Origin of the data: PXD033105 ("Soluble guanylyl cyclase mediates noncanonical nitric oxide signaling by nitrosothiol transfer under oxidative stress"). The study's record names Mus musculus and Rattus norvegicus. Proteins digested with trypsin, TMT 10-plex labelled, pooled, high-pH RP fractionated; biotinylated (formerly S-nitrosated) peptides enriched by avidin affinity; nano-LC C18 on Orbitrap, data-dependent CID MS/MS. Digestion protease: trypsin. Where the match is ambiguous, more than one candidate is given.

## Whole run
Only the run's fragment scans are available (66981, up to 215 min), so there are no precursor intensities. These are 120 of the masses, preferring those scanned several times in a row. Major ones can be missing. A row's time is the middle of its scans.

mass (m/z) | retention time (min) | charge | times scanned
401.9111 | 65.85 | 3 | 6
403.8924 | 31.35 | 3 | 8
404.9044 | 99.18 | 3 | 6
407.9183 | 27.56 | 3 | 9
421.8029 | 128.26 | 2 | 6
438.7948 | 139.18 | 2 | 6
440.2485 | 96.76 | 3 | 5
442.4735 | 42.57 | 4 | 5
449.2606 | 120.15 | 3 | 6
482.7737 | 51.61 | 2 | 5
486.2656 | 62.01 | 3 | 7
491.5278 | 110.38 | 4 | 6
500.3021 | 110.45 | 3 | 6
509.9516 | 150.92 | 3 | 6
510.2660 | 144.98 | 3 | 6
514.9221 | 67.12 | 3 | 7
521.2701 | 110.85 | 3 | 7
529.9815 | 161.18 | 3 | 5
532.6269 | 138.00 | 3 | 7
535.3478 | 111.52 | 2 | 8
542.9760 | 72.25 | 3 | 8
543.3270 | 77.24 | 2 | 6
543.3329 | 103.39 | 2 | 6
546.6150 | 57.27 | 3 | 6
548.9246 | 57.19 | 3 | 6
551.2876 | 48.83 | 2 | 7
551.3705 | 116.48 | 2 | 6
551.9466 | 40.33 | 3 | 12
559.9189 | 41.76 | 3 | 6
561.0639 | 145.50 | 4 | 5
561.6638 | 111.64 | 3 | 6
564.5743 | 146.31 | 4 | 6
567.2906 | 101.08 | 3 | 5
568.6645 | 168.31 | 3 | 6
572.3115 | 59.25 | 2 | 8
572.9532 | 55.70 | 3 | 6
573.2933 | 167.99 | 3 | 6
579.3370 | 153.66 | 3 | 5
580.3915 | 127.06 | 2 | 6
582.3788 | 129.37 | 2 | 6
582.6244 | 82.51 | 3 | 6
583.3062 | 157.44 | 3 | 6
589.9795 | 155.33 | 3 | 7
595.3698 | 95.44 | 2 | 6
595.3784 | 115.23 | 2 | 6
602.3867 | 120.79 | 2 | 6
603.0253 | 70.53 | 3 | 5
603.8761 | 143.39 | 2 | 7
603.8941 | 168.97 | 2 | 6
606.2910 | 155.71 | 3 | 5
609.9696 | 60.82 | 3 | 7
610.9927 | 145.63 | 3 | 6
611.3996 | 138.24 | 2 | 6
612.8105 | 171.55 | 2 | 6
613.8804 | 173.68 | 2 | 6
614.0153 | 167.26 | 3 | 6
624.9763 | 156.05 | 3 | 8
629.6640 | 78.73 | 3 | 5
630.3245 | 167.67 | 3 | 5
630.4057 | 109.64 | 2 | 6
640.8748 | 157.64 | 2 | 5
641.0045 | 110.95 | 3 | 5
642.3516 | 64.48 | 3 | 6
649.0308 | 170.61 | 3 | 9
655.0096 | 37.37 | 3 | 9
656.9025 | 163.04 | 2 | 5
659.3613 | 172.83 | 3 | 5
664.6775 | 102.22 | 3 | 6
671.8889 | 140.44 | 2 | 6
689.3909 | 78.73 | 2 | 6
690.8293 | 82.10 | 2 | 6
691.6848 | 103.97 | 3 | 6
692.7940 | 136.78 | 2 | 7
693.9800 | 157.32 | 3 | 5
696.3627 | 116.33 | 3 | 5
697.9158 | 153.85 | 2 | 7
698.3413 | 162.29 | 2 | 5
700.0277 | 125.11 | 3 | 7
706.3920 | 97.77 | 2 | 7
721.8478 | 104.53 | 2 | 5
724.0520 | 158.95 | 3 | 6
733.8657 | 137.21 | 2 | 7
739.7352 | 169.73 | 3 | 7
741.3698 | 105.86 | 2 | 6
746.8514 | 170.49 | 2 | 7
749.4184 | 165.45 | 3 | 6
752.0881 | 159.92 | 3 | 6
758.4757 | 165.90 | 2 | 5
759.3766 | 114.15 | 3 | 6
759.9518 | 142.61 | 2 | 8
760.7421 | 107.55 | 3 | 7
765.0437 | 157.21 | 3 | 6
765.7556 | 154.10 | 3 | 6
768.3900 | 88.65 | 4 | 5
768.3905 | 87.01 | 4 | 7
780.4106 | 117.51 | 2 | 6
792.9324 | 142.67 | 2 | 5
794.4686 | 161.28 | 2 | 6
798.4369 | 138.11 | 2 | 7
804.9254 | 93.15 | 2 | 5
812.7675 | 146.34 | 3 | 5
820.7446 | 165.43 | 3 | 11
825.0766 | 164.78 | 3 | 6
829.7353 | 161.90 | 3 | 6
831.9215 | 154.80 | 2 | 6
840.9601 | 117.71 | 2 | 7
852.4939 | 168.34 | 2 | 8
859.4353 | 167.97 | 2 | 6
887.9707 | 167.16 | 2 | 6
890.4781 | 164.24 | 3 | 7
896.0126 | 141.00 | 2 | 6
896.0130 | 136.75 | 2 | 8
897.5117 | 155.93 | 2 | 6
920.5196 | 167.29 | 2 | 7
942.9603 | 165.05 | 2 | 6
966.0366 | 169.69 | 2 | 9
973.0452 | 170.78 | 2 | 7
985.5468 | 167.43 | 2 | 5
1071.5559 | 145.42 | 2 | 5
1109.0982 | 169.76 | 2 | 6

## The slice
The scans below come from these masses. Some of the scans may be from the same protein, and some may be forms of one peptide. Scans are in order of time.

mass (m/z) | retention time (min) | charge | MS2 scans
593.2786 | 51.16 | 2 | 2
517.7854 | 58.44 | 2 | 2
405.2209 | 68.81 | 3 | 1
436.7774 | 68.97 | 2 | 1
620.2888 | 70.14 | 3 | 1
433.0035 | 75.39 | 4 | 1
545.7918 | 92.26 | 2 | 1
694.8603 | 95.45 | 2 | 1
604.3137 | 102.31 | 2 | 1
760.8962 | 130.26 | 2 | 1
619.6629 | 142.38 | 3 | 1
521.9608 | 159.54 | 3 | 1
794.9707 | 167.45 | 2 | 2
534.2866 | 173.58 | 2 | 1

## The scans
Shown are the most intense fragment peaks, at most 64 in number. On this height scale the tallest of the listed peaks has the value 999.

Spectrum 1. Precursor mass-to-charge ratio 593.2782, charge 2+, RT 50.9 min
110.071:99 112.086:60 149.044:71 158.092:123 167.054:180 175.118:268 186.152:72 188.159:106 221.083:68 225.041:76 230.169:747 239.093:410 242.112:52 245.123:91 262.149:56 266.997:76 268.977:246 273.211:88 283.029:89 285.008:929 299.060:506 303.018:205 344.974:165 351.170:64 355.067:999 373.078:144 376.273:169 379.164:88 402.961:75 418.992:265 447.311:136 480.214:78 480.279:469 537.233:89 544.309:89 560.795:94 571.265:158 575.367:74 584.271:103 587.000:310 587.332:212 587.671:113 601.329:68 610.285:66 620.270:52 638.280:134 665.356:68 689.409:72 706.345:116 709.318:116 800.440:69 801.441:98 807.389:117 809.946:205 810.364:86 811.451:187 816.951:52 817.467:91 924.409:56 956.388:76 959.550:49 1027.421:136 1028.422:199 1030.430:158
Rank 1: [TMT6plex]-C[Methylthio]TGTATNSR - 99%
Protein: Protein kinase C delta type (Prkcd, P09215, Rattus norvegicus)
Ion assignments: 112.086 imm. R-NH3, 158.092 y(1)-NH3, 175.118 y(1), 230.169 whole tag, 245.123 y(2)-NH3, 262.149 y(2), 351.170 a(1), 379.164 b(1), 480.214 b(2), 537.233 b(3), 584.271 prec-H2O(2+), 610.285 a(4), 620.270 b(4)-H2O, 638.280 b(4), 706.345 y(7), 709.318 b(5), 807.389 y(8), 810.364 b(6), 924.409 b(7)

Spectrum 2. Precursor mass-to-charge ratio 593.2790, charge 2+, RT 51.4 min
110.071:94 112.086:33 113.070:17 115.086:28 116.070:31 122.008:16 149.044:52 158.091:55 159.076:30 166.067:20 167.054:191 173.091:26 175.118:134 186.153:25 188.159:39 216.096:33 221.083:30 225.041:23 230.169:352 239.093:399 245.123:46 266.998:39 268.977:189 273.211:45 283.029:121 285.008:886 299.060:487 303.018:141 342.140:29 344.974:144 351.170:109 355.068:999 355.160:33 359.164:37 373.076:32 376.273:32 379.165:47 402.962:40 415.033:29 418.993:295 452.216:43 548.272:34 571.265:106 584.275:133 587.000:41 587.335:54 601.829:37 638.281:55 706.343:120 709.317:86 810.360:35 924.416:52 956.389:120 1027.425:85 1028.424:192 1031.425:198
The same precursor as scan 1 and at about the same time. Recurring here: scan 1's b(1), b(4), b(5), b(6), y(1) and y(7).
Rank 1: [TMT6plex]-C[Methylthio]TGTATNSR - 90%
Protein: Protein kinase C delta type (Prkcd, P09215, Rattus norvegicus)
Ion assignments: 112.086 imm. R-NH3, 158.091 y(1)-NH3, 175.118 y(1), 230.169 whole tag, 245.123 y(2)-NH3, 351.170 a(1), 359.164 y(3)-NH3, 379.165 b(1), 452.216 a(2), 548.272 y(5), 584.275 prec-H2O(2+), 638.281 b(4), 706.343 y(7), 709.317 b(5), 810.360 b(6)

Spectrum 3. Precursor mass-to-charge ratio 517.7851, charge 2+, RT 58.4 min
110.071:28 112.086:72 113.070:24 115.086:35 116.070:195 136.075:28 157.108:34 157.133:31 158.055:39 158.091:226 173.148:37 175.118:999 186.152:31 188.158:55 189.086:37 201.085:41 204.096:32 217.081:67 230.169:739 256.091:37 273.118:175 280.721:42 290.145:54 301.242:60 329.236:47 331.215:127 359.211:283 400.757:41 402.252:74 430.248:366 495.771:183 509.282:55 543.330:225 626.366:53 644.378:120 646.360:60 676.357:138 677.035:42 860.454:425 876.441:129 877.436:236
Rank 1: [TMT6plex]-EALTTDR - 98%
Protein: Protein kinase C delta type (Prkcd, P09215, Rattus norvegicus)
Ion assignments: 112.086 imm. R-NH3, 157.108 y(1)-H2O, 158.091 y(1)-NH3, 175.118 y(1), 189.086 internal TD-CO, 217.081 internal TD, 230.169 whole tag, 273.118 y(2)-NH3, 290.145 y(2), 331.215 a(1), 359.211 b(1), 402.252 a(2), 430.248 b(2), 543.330 b(3), 626.366 b(4)-H2O, 644.378 b(4), 676.357 y(6), 860.454 b(6)

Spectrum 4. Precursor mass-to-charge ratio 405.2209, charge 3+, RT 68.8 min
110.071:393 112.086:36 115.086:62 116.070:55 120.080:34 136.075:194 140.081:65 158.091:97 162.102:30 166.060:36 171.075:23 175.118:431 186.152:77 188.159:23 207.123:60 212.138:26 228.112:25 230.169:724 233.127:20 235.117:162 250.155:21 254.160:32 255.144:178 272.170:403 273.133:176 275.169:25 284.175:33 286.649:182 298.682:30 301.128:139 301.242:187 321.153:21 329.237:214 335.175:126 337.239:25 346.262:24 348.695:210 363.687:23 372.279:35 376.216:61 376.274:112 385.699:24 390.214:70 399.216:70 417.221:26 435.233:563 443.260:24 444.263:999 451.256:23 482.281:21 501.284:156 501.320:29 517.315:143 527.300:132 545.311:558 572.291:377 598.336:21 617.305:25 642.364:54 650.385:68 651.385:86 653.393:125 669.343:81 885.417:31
Rank 1: [TMT6plex]-VDTPHYPR - 99%
Protein: Protein kinase C delta type (Prkcd, P09215, Rattus norvegicus)
Ion assignments: 110.071 imm. H, 112.086 imm. R-NH3, 136.075 imm. Y, 158.091 y(1)-NH3, 175.118 y(1), 207.123 internal PH-CO, 230.169 whole tag, 235.117 internal PH, 254.160 y(2)-H2O, 255.144 y(2)-NH3, 272.170 y(2), 273.133 internal HY-CO, 286.649 y(4)(2+), 301.128 internal HY, 301.242 a(1), 329.237 b(1), 335.175 y(5)(2+), 385.699 y(6)(2+), 390.214 b(5)(2+), 399.216 prec-H2O(3+), 417.221 y(3)-H2O, 435.233 y(3), 444.263 b(2), 517.315 a(3), 527.300 b(3)-H2O, 545.311 b(3), 572.291 y(4), 642.364 b(4), 669.343 y(5), 885.417 y(7)

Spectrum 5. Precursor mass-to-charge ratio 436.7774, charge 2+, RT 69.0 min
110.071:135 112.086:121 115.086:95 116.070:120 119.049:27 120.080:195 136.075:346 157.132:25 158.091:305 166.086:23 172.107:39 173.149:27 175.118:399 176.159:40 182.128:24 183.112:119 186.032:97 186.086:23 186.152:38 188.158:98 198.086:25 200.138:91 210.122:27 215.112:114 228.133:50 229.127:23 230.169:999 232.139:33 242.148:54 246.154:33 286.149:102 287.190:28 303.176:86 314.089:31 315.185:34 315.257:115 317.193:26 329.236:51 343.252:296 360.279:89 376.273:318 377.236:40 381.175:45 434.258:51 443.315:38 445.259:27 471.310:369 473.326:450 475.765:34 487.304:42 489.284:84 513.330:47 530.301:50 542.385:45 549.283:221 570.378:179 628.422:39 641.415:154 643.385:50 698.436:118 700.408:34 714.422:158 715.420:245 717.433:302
Rank 1: not identified

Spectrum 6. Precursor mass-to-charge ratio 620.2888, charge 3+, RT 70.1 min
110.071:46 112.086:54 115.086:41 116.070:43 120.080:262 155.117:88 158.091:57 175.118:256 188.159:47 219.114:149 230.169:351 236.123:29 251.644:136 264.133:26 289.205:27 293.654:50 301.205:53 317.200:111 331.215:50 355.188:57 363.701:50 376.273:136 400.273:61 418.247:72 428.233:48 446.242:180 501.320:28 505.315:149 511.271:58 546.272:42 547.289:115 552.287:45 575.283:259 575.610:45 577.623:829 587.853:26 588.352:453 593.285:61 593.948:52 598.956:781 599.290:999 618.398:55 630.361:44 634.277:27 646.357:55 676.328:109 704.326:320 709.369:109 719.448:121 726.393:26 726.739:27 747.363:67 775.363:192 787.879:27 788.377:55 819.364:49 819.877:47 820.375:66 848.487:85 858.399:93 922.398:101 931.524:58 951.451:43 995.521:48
Rank 1: [TMT6plex]-SEEEAM[Oxidation]FPTM[Oxidation]NRR - 99%
Protein: Protein kinase C delta type (Prkcd, P09215, Rattus norvegicus)
Ion assignments: 112.086 imm. R-NH3, 120.080 imm. F, 158.091 y(1)-NH3, 175.118 y(1), 230.169 whole tag, 289.205 a(1), 317.200 b(1), 331.215 y(2), 418.247 a(2), 428.233 b(2)-H2O, 446.242 b(2), 547.289 a(3), 575.283 b(3), 598.956 prec-CH4SO(3+), 599.290 prec-CH4SO(3+) M+1, 634.277 y(10)-NH3(2+), 676.328 a(4), 704.326 b(4), 726.393 y(6)-CH4SO, 747.363 a(5), 775.363 b(5), 858.399 b(6)-CH4SO, 922.398 b(6)

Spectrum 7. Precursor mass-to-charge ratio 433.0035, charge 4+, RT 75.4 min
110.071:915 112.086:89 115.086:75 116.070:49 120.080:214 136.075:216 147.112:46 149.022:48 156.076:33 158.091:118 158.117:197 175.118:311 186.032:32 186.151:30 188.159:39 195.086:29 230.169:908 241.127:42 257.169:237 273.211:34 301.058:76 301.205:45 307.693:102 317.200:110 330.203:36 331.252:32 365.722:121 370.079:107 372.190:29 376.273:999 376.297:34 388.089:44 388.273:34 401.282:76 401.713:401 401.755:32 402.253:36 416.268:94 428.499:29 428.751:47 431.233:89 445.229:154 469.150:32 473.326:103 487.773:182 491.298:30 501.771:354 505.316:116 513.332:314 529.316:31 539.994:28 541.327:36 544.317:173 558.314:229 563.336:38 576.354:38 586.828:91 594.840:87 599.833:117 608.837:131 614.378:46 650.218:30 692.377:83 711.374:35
Rank 1: [TMT6plex]-ATREDSLLTHK[TMT6plex] - 99%
Protein: Band 4.1-like protein 5 (Epb41l5, Q5FVG2, Rattus norvegicus)
Ion assignments: 110.071 imm. H, 112.086 imm. R-NH3, 230.169 whole tag, 257.169 y(2)(2+), 273.211 a(1), 301.205 b(1), 307.693 y(3)(2+), 376.273 y(1), 401.713 b(5)(2+), 402.253 b(2), 428.499 prec-H2O(4+), 428.751 prec-NH3(4+), 445.229 b(6)(2+), 501.771 b(7)(2+), 513.332 y(2), 541.327 b(3)-NH3, 558.314 b(8)(2+), 599.833 b(9)-H2O(2+), 608.837 b(9)(2+), 614.378 y(3)

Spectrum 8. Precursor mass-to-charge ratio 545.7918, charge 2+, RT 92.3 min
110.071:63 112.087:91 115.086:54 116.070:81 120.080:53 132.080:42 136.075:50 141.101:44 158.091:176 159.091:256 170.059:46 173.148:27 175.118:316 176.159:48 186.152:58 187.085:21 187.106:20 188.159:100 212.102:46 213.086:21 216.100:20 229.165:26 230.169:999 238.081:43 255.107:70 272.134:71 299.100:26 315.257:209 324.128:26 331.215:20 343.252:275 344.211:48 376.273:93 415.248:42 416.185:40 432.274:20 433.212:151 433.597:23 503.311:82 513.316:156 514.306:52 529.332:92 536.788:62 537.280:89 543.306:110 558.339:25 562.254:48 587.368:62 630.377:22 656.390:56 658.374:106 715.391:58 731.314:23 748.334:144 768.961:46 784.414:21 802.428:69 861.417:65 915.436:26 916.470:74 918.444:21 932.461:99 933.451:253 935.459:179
Rank 1: [TMT6plex]-IWEGSNR - 99%
Protein: Protein kinase C delta type (Prkcd, P09215, Rattus norvegicus)
Ion assignments: 112.087 imm. R-NH3, 158.091 y(1)-NH3, 159.091 imm. W, 175.118 y(1), 230.169 whole tag, 272.134 y(2)-NH3, 315.257 a(1), 343.252 b(1), 416.185 y(4)-NH3, 433.212 y(4), 529.332 b(2), 536.788 prec-H2O(2+), 537.280 prec-NH3(2+), 562.254 y(5), 630.377 a(3), 658.374 b(3), 715.391 b(4), 731.314 y(6)-NH3, 748.334 y(6), 784.414 b(5)-H2O, 802.428 b(5), 916.470 b(6)

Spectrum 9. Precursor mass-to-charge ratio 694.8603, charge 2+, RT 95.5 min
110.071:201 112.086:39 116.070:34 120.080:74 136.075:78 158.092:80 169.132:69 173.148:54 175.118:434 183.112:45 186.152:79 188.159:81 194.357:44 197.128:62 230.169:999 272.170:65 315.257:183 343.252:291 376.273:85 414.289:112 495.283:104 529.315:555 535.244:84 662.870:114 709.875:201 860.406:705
Rank 1: [TMT6plex]-IADFGMC[Methylthio]K[TMT6plex] - 95%
Protein: Protein kinase C delta type (Prkcd, P09215, Rattus norvegicus) (or a close relative)
Ion assignments: 120.080 imm. F, 230.169 whole tag, 315.257 a(1), 343.252 b(1), 376.273 y(1), 414.289 b(2), 529.315 b(3)

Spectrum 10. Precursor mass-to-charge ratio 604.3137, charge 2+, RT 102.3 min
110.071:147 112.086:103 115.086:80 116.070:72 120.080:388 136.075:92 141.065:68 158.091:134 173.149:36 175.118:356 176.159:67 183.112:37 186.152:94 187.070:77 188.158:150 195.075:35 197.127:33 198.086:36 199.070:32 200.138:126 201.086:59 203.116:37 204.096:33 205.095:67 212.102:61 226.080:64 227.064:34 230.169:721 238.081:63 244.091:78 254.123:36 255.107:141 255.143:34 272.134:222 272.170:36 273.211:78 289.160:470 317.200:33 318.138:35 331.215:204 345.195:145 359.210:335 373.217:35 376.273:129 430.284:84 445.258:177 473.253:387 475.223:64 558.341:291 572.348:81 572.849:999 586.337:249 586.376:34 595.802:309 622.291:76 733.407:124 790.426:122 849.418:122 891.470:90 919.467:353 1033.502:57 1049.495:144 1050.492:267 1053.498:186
Rank 1: [TMT6plex]-ENIFGENR - 99%
Protein: Protein kinase C delta type (Prkcd, P09215, Rattus norvegicus)
Ion assignments: 112.086 imm. R-NH3, 120.080 imm. F, 158.091 y(1)-NH3, 175.118 y(1), 187.070 internal GE, 205.095 internal FG, 226.080 internal EN-H2O, 230.169 whole tag, 244.091 internal EN, 272.134 y(2)-NH3, 289.160 y(2), 331.215 a(1), 359.210 b(1), 445.258 a(2), 473.253 b(2), 475.223 y(4), 558.341 a(3), 586.337 b(3), 595.802 prec-NH3(2+), 622.291 y(5), 733.407 b(4), 790.426 b(5), 849.418 y(7), 891.470 a(6), 919.467 b(6), 1033.502 b(7)

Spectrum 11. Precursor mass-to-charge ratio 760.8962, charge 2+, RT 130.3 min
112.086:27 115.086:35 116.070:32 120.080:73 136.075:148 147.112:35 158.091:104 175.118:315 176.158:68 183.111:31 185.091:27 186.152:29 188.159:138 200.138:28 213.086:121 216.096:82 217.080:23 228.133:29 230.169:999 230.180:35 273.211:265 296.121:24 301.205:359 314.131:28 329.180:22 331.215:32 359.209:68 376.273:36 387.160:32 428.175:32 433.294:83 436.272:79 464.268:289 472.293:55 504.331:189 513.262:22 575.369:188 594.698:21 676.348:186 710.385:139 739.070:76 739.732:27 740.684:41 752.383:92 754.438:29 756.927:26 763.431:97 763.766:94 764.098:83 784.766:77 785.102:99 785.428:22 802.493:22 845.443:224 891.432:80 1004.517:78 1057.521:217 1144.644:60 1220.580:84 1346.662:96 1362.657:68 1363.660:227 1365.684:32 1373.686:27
Rank 1: [TMT6plex]-AYPDTNLLNDR - 99%
Protein: G1/S-specific cyclin-D1 (Ccnd1, P39948, Rattus norvegicus)
Ion assignments: 112.086 imm. R-NH3, 136.075 imm. Y, 158.091 y(1)-NH3, 175.118 y(1), 185.091 internal PD-CO, 200.138 internal NL-CO, 213.086 internal PD, 216.096 internal TN, 217.080 internal DT, 228.133 internal NL, 230.169 whole tag, 273.211 a(1), 296.121 internal PDT-H2O, 301.205 b(1), 314.131 internal PDT, 329.180 internal TNL, 387.160 y(3)-NH3, 428.175 internal PDTN, 436.272 a(2), 464.268 b(2), 676.348 b(4), 752.383 prec-NH3(2+), 845.443 y(7), 891.432 b(6), 1004.517 b(7), 1057.521 y(9), 1220.580 y(10), 1346.662 b(10)

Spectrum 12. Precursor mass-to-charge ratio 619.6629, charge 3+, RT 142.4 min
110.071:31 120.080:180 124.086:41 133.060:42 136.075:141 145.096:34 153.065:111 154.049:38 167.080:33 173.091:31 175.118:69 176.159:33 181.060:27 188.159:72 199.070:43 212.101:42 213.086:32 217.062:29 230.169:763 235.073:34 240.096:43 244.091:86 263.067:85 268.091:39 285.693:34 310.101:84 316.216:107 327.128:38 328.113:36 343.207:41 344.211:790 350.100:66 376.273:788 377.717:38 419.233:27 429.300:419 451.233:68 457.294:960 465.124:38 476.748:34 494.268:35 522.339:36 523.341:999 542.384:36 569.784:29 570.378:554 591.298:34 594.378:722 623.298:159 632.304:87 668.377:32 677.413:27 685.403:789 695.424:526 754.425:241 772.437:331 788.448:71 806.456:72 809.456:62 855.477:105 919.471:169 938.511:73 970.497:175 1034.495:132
Rank 1: [TMT6plex]-NLIDSM[Oxidation]DQTAFK[TMT6plex] - 99%
Protein: Protein kinase C delta type (Prkcd, P09215, Rattus norvegicus)
Ion assignments: 120.080 imm. F, 145.096 internal TA-CO, 173.091 internal TA, 217.062 internal SM[Oxidation]-H2O, 230.169 whole tag, 235.073 internal SM[Oxidation], 244.091 internal DQ, 263.067 internal M[Oxidation]D, 316.216 a(1), 344.211 b(1), 350.100 internal DSM[Oxidation], 376.273 y(1), 429.300 a(2), 457.294 b(2), 465.124 internal DSM[Oxidation]D, 523.341 y(2), 542.384 a(3), 570.378 b(3), 594.378 y(3), 668.377 b(4)-NH3, 677.413 y(4)-H2O, 685.403 b(4), 695.424 y(4), 754.425 b(5)-H2O, 772.437 b(5), 806.456 y(5)-NH3, 855.477 b(6)-CH4SO, 919.471 b(6), 938.511 y(6), 970.497 b(7)-CH4SO, 1034.495 b(7)

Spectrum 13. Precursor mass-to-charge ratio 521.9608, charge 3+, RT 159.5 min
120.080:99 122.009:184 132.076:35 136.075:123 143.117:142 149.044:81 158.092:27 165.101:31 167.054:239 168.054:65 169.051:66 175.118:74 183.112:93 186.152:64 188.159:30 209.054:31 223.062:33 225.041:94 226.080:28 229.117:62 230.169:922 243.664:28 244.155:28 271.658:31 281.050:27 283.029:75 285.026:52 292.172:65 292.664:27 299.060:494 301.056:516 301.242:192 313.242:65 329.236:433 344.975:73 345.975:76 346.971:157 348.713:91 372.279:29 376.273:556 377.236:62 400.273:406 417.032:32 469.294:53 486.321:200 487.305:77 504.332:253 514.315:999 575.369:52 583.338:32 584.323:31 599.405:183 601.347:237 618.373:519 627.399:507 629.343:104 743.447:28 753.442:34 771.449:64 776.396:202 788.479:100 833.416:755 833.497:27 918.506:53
Rank 1: [TMT6plex]-VANLC[Methylthio]GINQK[TMT6plex] - 99%
Protein: Protein kinase C delta type (Prkcd, P09215, Rattus norvegicus) (or a close relative)
Ion assignments: 230.169 whole tag, 244.155 y(2)-NH3(2+), 301.242 a(1), 329.236 b(1), 372.279 a(2), 376.273 y(1), 400.273 b(2), 486.321 a(3), 487.305 y(2)-NH3, 504.332 y(2), 514.315 b(3), 599.405 a(4), 601.347 y(3)-NH3, 618.373 y(3), 627.399 b(4), 771.449 y(5)-NH3, 776.396 b(5), 788.479 y(5), 833.416 b(6)

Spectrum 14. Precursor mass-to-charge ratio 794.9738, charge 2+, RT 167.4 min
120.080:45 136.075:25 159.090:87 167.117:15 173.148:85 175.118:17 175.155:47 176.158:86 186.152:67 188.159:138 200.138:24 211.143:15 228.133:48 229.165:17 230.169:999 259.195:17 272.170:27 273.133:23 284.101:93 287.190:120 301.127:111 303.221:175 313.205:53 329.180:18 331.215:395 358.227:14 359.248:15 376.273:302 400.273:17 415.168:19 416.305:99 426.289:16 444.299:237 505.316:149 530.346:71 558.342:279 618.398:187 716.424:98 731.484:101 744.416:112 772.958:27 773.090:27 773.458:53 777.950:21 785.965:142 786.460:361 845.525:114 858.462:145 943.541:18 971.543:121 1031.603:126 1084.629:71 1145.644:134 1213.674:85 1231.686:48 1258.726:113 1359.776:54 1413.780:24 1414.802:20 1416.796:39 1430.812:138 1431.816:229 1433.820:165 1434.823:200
Rank 1: [TMT6plex]-TINWNLLEK[TMT6plex] - 99%
Protein: Protein kinase C delta type (Prkcd, P09215, Rattus norvegicus)
Ion assignments: 159.090 imm. W, 200.138 internal IN-CO, 228.133 internal IN, 230.169 whole tag, 273.133 internal NW-CO, 301.127 internal NW, 303.221 a(1), 331.215 b(1), 359.248 y(1)-NH3, 376.273 y(1), 415.168 internal NWN, 416.305 a(2), 426.289 b(2)-H2O, 444.299 b(2), 505.316 y(2), 530.346 a(3), 558.342 b(3), 618.398 y(3), 716.424 a(4), 731.484 y(4), 744.416 b(4), 785.965 prec-H2O(2+), 786.460 prec-NH3(2+), 845.525 y(5), 858.462 b(5), 971.543 b(6), 1031.603 y(6), 1084.629 b(7), 1145.644 y(7), 1213.674 b(8), 1258.726 y(8)

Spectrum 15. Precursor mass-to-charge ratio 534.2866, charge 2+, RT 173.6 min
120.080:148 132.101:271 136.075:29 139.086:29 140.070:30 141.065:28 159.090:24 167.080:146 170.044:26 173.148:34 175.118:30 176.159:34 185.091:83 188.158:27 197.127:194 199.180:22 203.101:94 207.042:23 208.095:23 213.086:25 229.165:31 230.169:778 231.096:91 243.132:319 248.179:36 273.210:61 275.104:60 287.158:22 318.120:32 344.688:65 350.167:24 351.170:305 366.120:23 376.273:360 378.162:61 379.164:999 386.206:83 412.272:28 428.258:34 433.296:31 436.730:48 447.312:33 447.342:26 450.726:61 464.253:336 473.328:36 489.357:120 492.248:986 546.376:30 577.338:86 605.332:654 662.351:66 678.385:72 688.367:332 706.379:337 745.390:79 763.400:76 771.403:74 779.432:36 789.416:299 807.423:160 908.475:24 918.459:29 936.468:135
Rank 1: [TMT6plex]-C[Methylthio]LLTTEL - 99%
Protein: Band 4.1-like protein 5 (Epb41l5, Q5FVG2, Rattus norvegicus)
Ion assignments: 132.101 y(1), 185.091 internal TT-H2O, 203.101 internal TT, 213.086 internal TE-H2O, 230.169 whole tag, 231.096 internal TE, 243.132 y(2)-H2O, 351.170 a(1), 379.164 b(1), 464.253 a(2), 492.248 b(2), 577.338 a(3), 605.332 b(3), 678.385 a(4), 688.367 b(4)-H2O, 706.379 b(4), 779.432 a(5), 789.416 b(5)-H2O, 807.423 b(5), 908.475 a(6), 918.459 b(6)-H2O, 936.468 b(6)

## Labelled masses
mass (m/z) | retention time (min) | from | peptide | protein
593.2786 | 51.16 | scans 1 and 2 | [TMT6plex]-C[Methylthio]TGTATNSR | Prkcd
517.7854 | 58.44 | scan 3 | [TMT6plex]-EALTTDR | Prkcd
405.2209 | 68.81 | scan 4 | [TMT6plex]-VDTPHYPR | Prkcd
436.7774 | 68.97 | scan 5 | unassigned | -
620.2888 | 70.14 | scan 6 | [TMT6plex]-SEEEAM[Oxidation]FPTM[Oxidation]NRR | Prkcd
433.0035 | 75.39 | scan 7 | [TMT6plex]-ATREDSLLTHK[TMT6plex] | Epb41l5
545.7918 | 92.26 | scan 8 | [TMT6plex]-IWEGSNR | Prkcd
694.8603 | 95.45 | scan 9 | [TMT6plex]-IADFGMC[Methylthio]K[TMT6plex] | Prkcd (or a close relative)
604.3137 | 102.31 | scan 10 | [TMT6plex]-ENIFGENR | Prkcd
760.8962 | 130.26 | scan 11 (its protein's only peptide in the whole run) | [TMT6plex]-AYPDTNLLNDR | Ccnd1 (rests on one peptide)
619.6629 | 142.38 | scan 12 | [TMT6plex]-NLIDSM[Oxidation]DQTAFK[TMT6plex] | Prkcd
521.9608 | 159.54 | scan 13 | [TMT6plex]-VANLC[Methylthio]GINQK[TMT6plex] | Prkcd (or a close relative)
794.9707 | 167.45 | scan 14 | [TMT6plex]-TINWNLLEK[TMT6plex] | Prkcd
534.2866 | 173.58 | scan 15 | [TMT6plex]-C[Methylthio]LLTTEL | Epb41l5

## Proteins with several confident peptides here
- Scans 1, 2, 3, 4, 6, 8, 9, 10, 12, 13 and 14: 10 peptides of Protein kinase C delta type (Prkcd, P09215, Rattus norvegicus). These scans cover residues 34-40, 133-145, 208-216, 276-285, 335-341, 487-502, 560-567, 603-611 and 648-659 of its 673 residues. 2 of the peptides could also come from a close relative.
- Scans 7 and 15: 2 peptides of Band 4.1-like protein 5 (Epb41l5, Q5FVG2, Rattus norvegicus). These scans cover residues 576-586 and 725-731 of its 731 residues.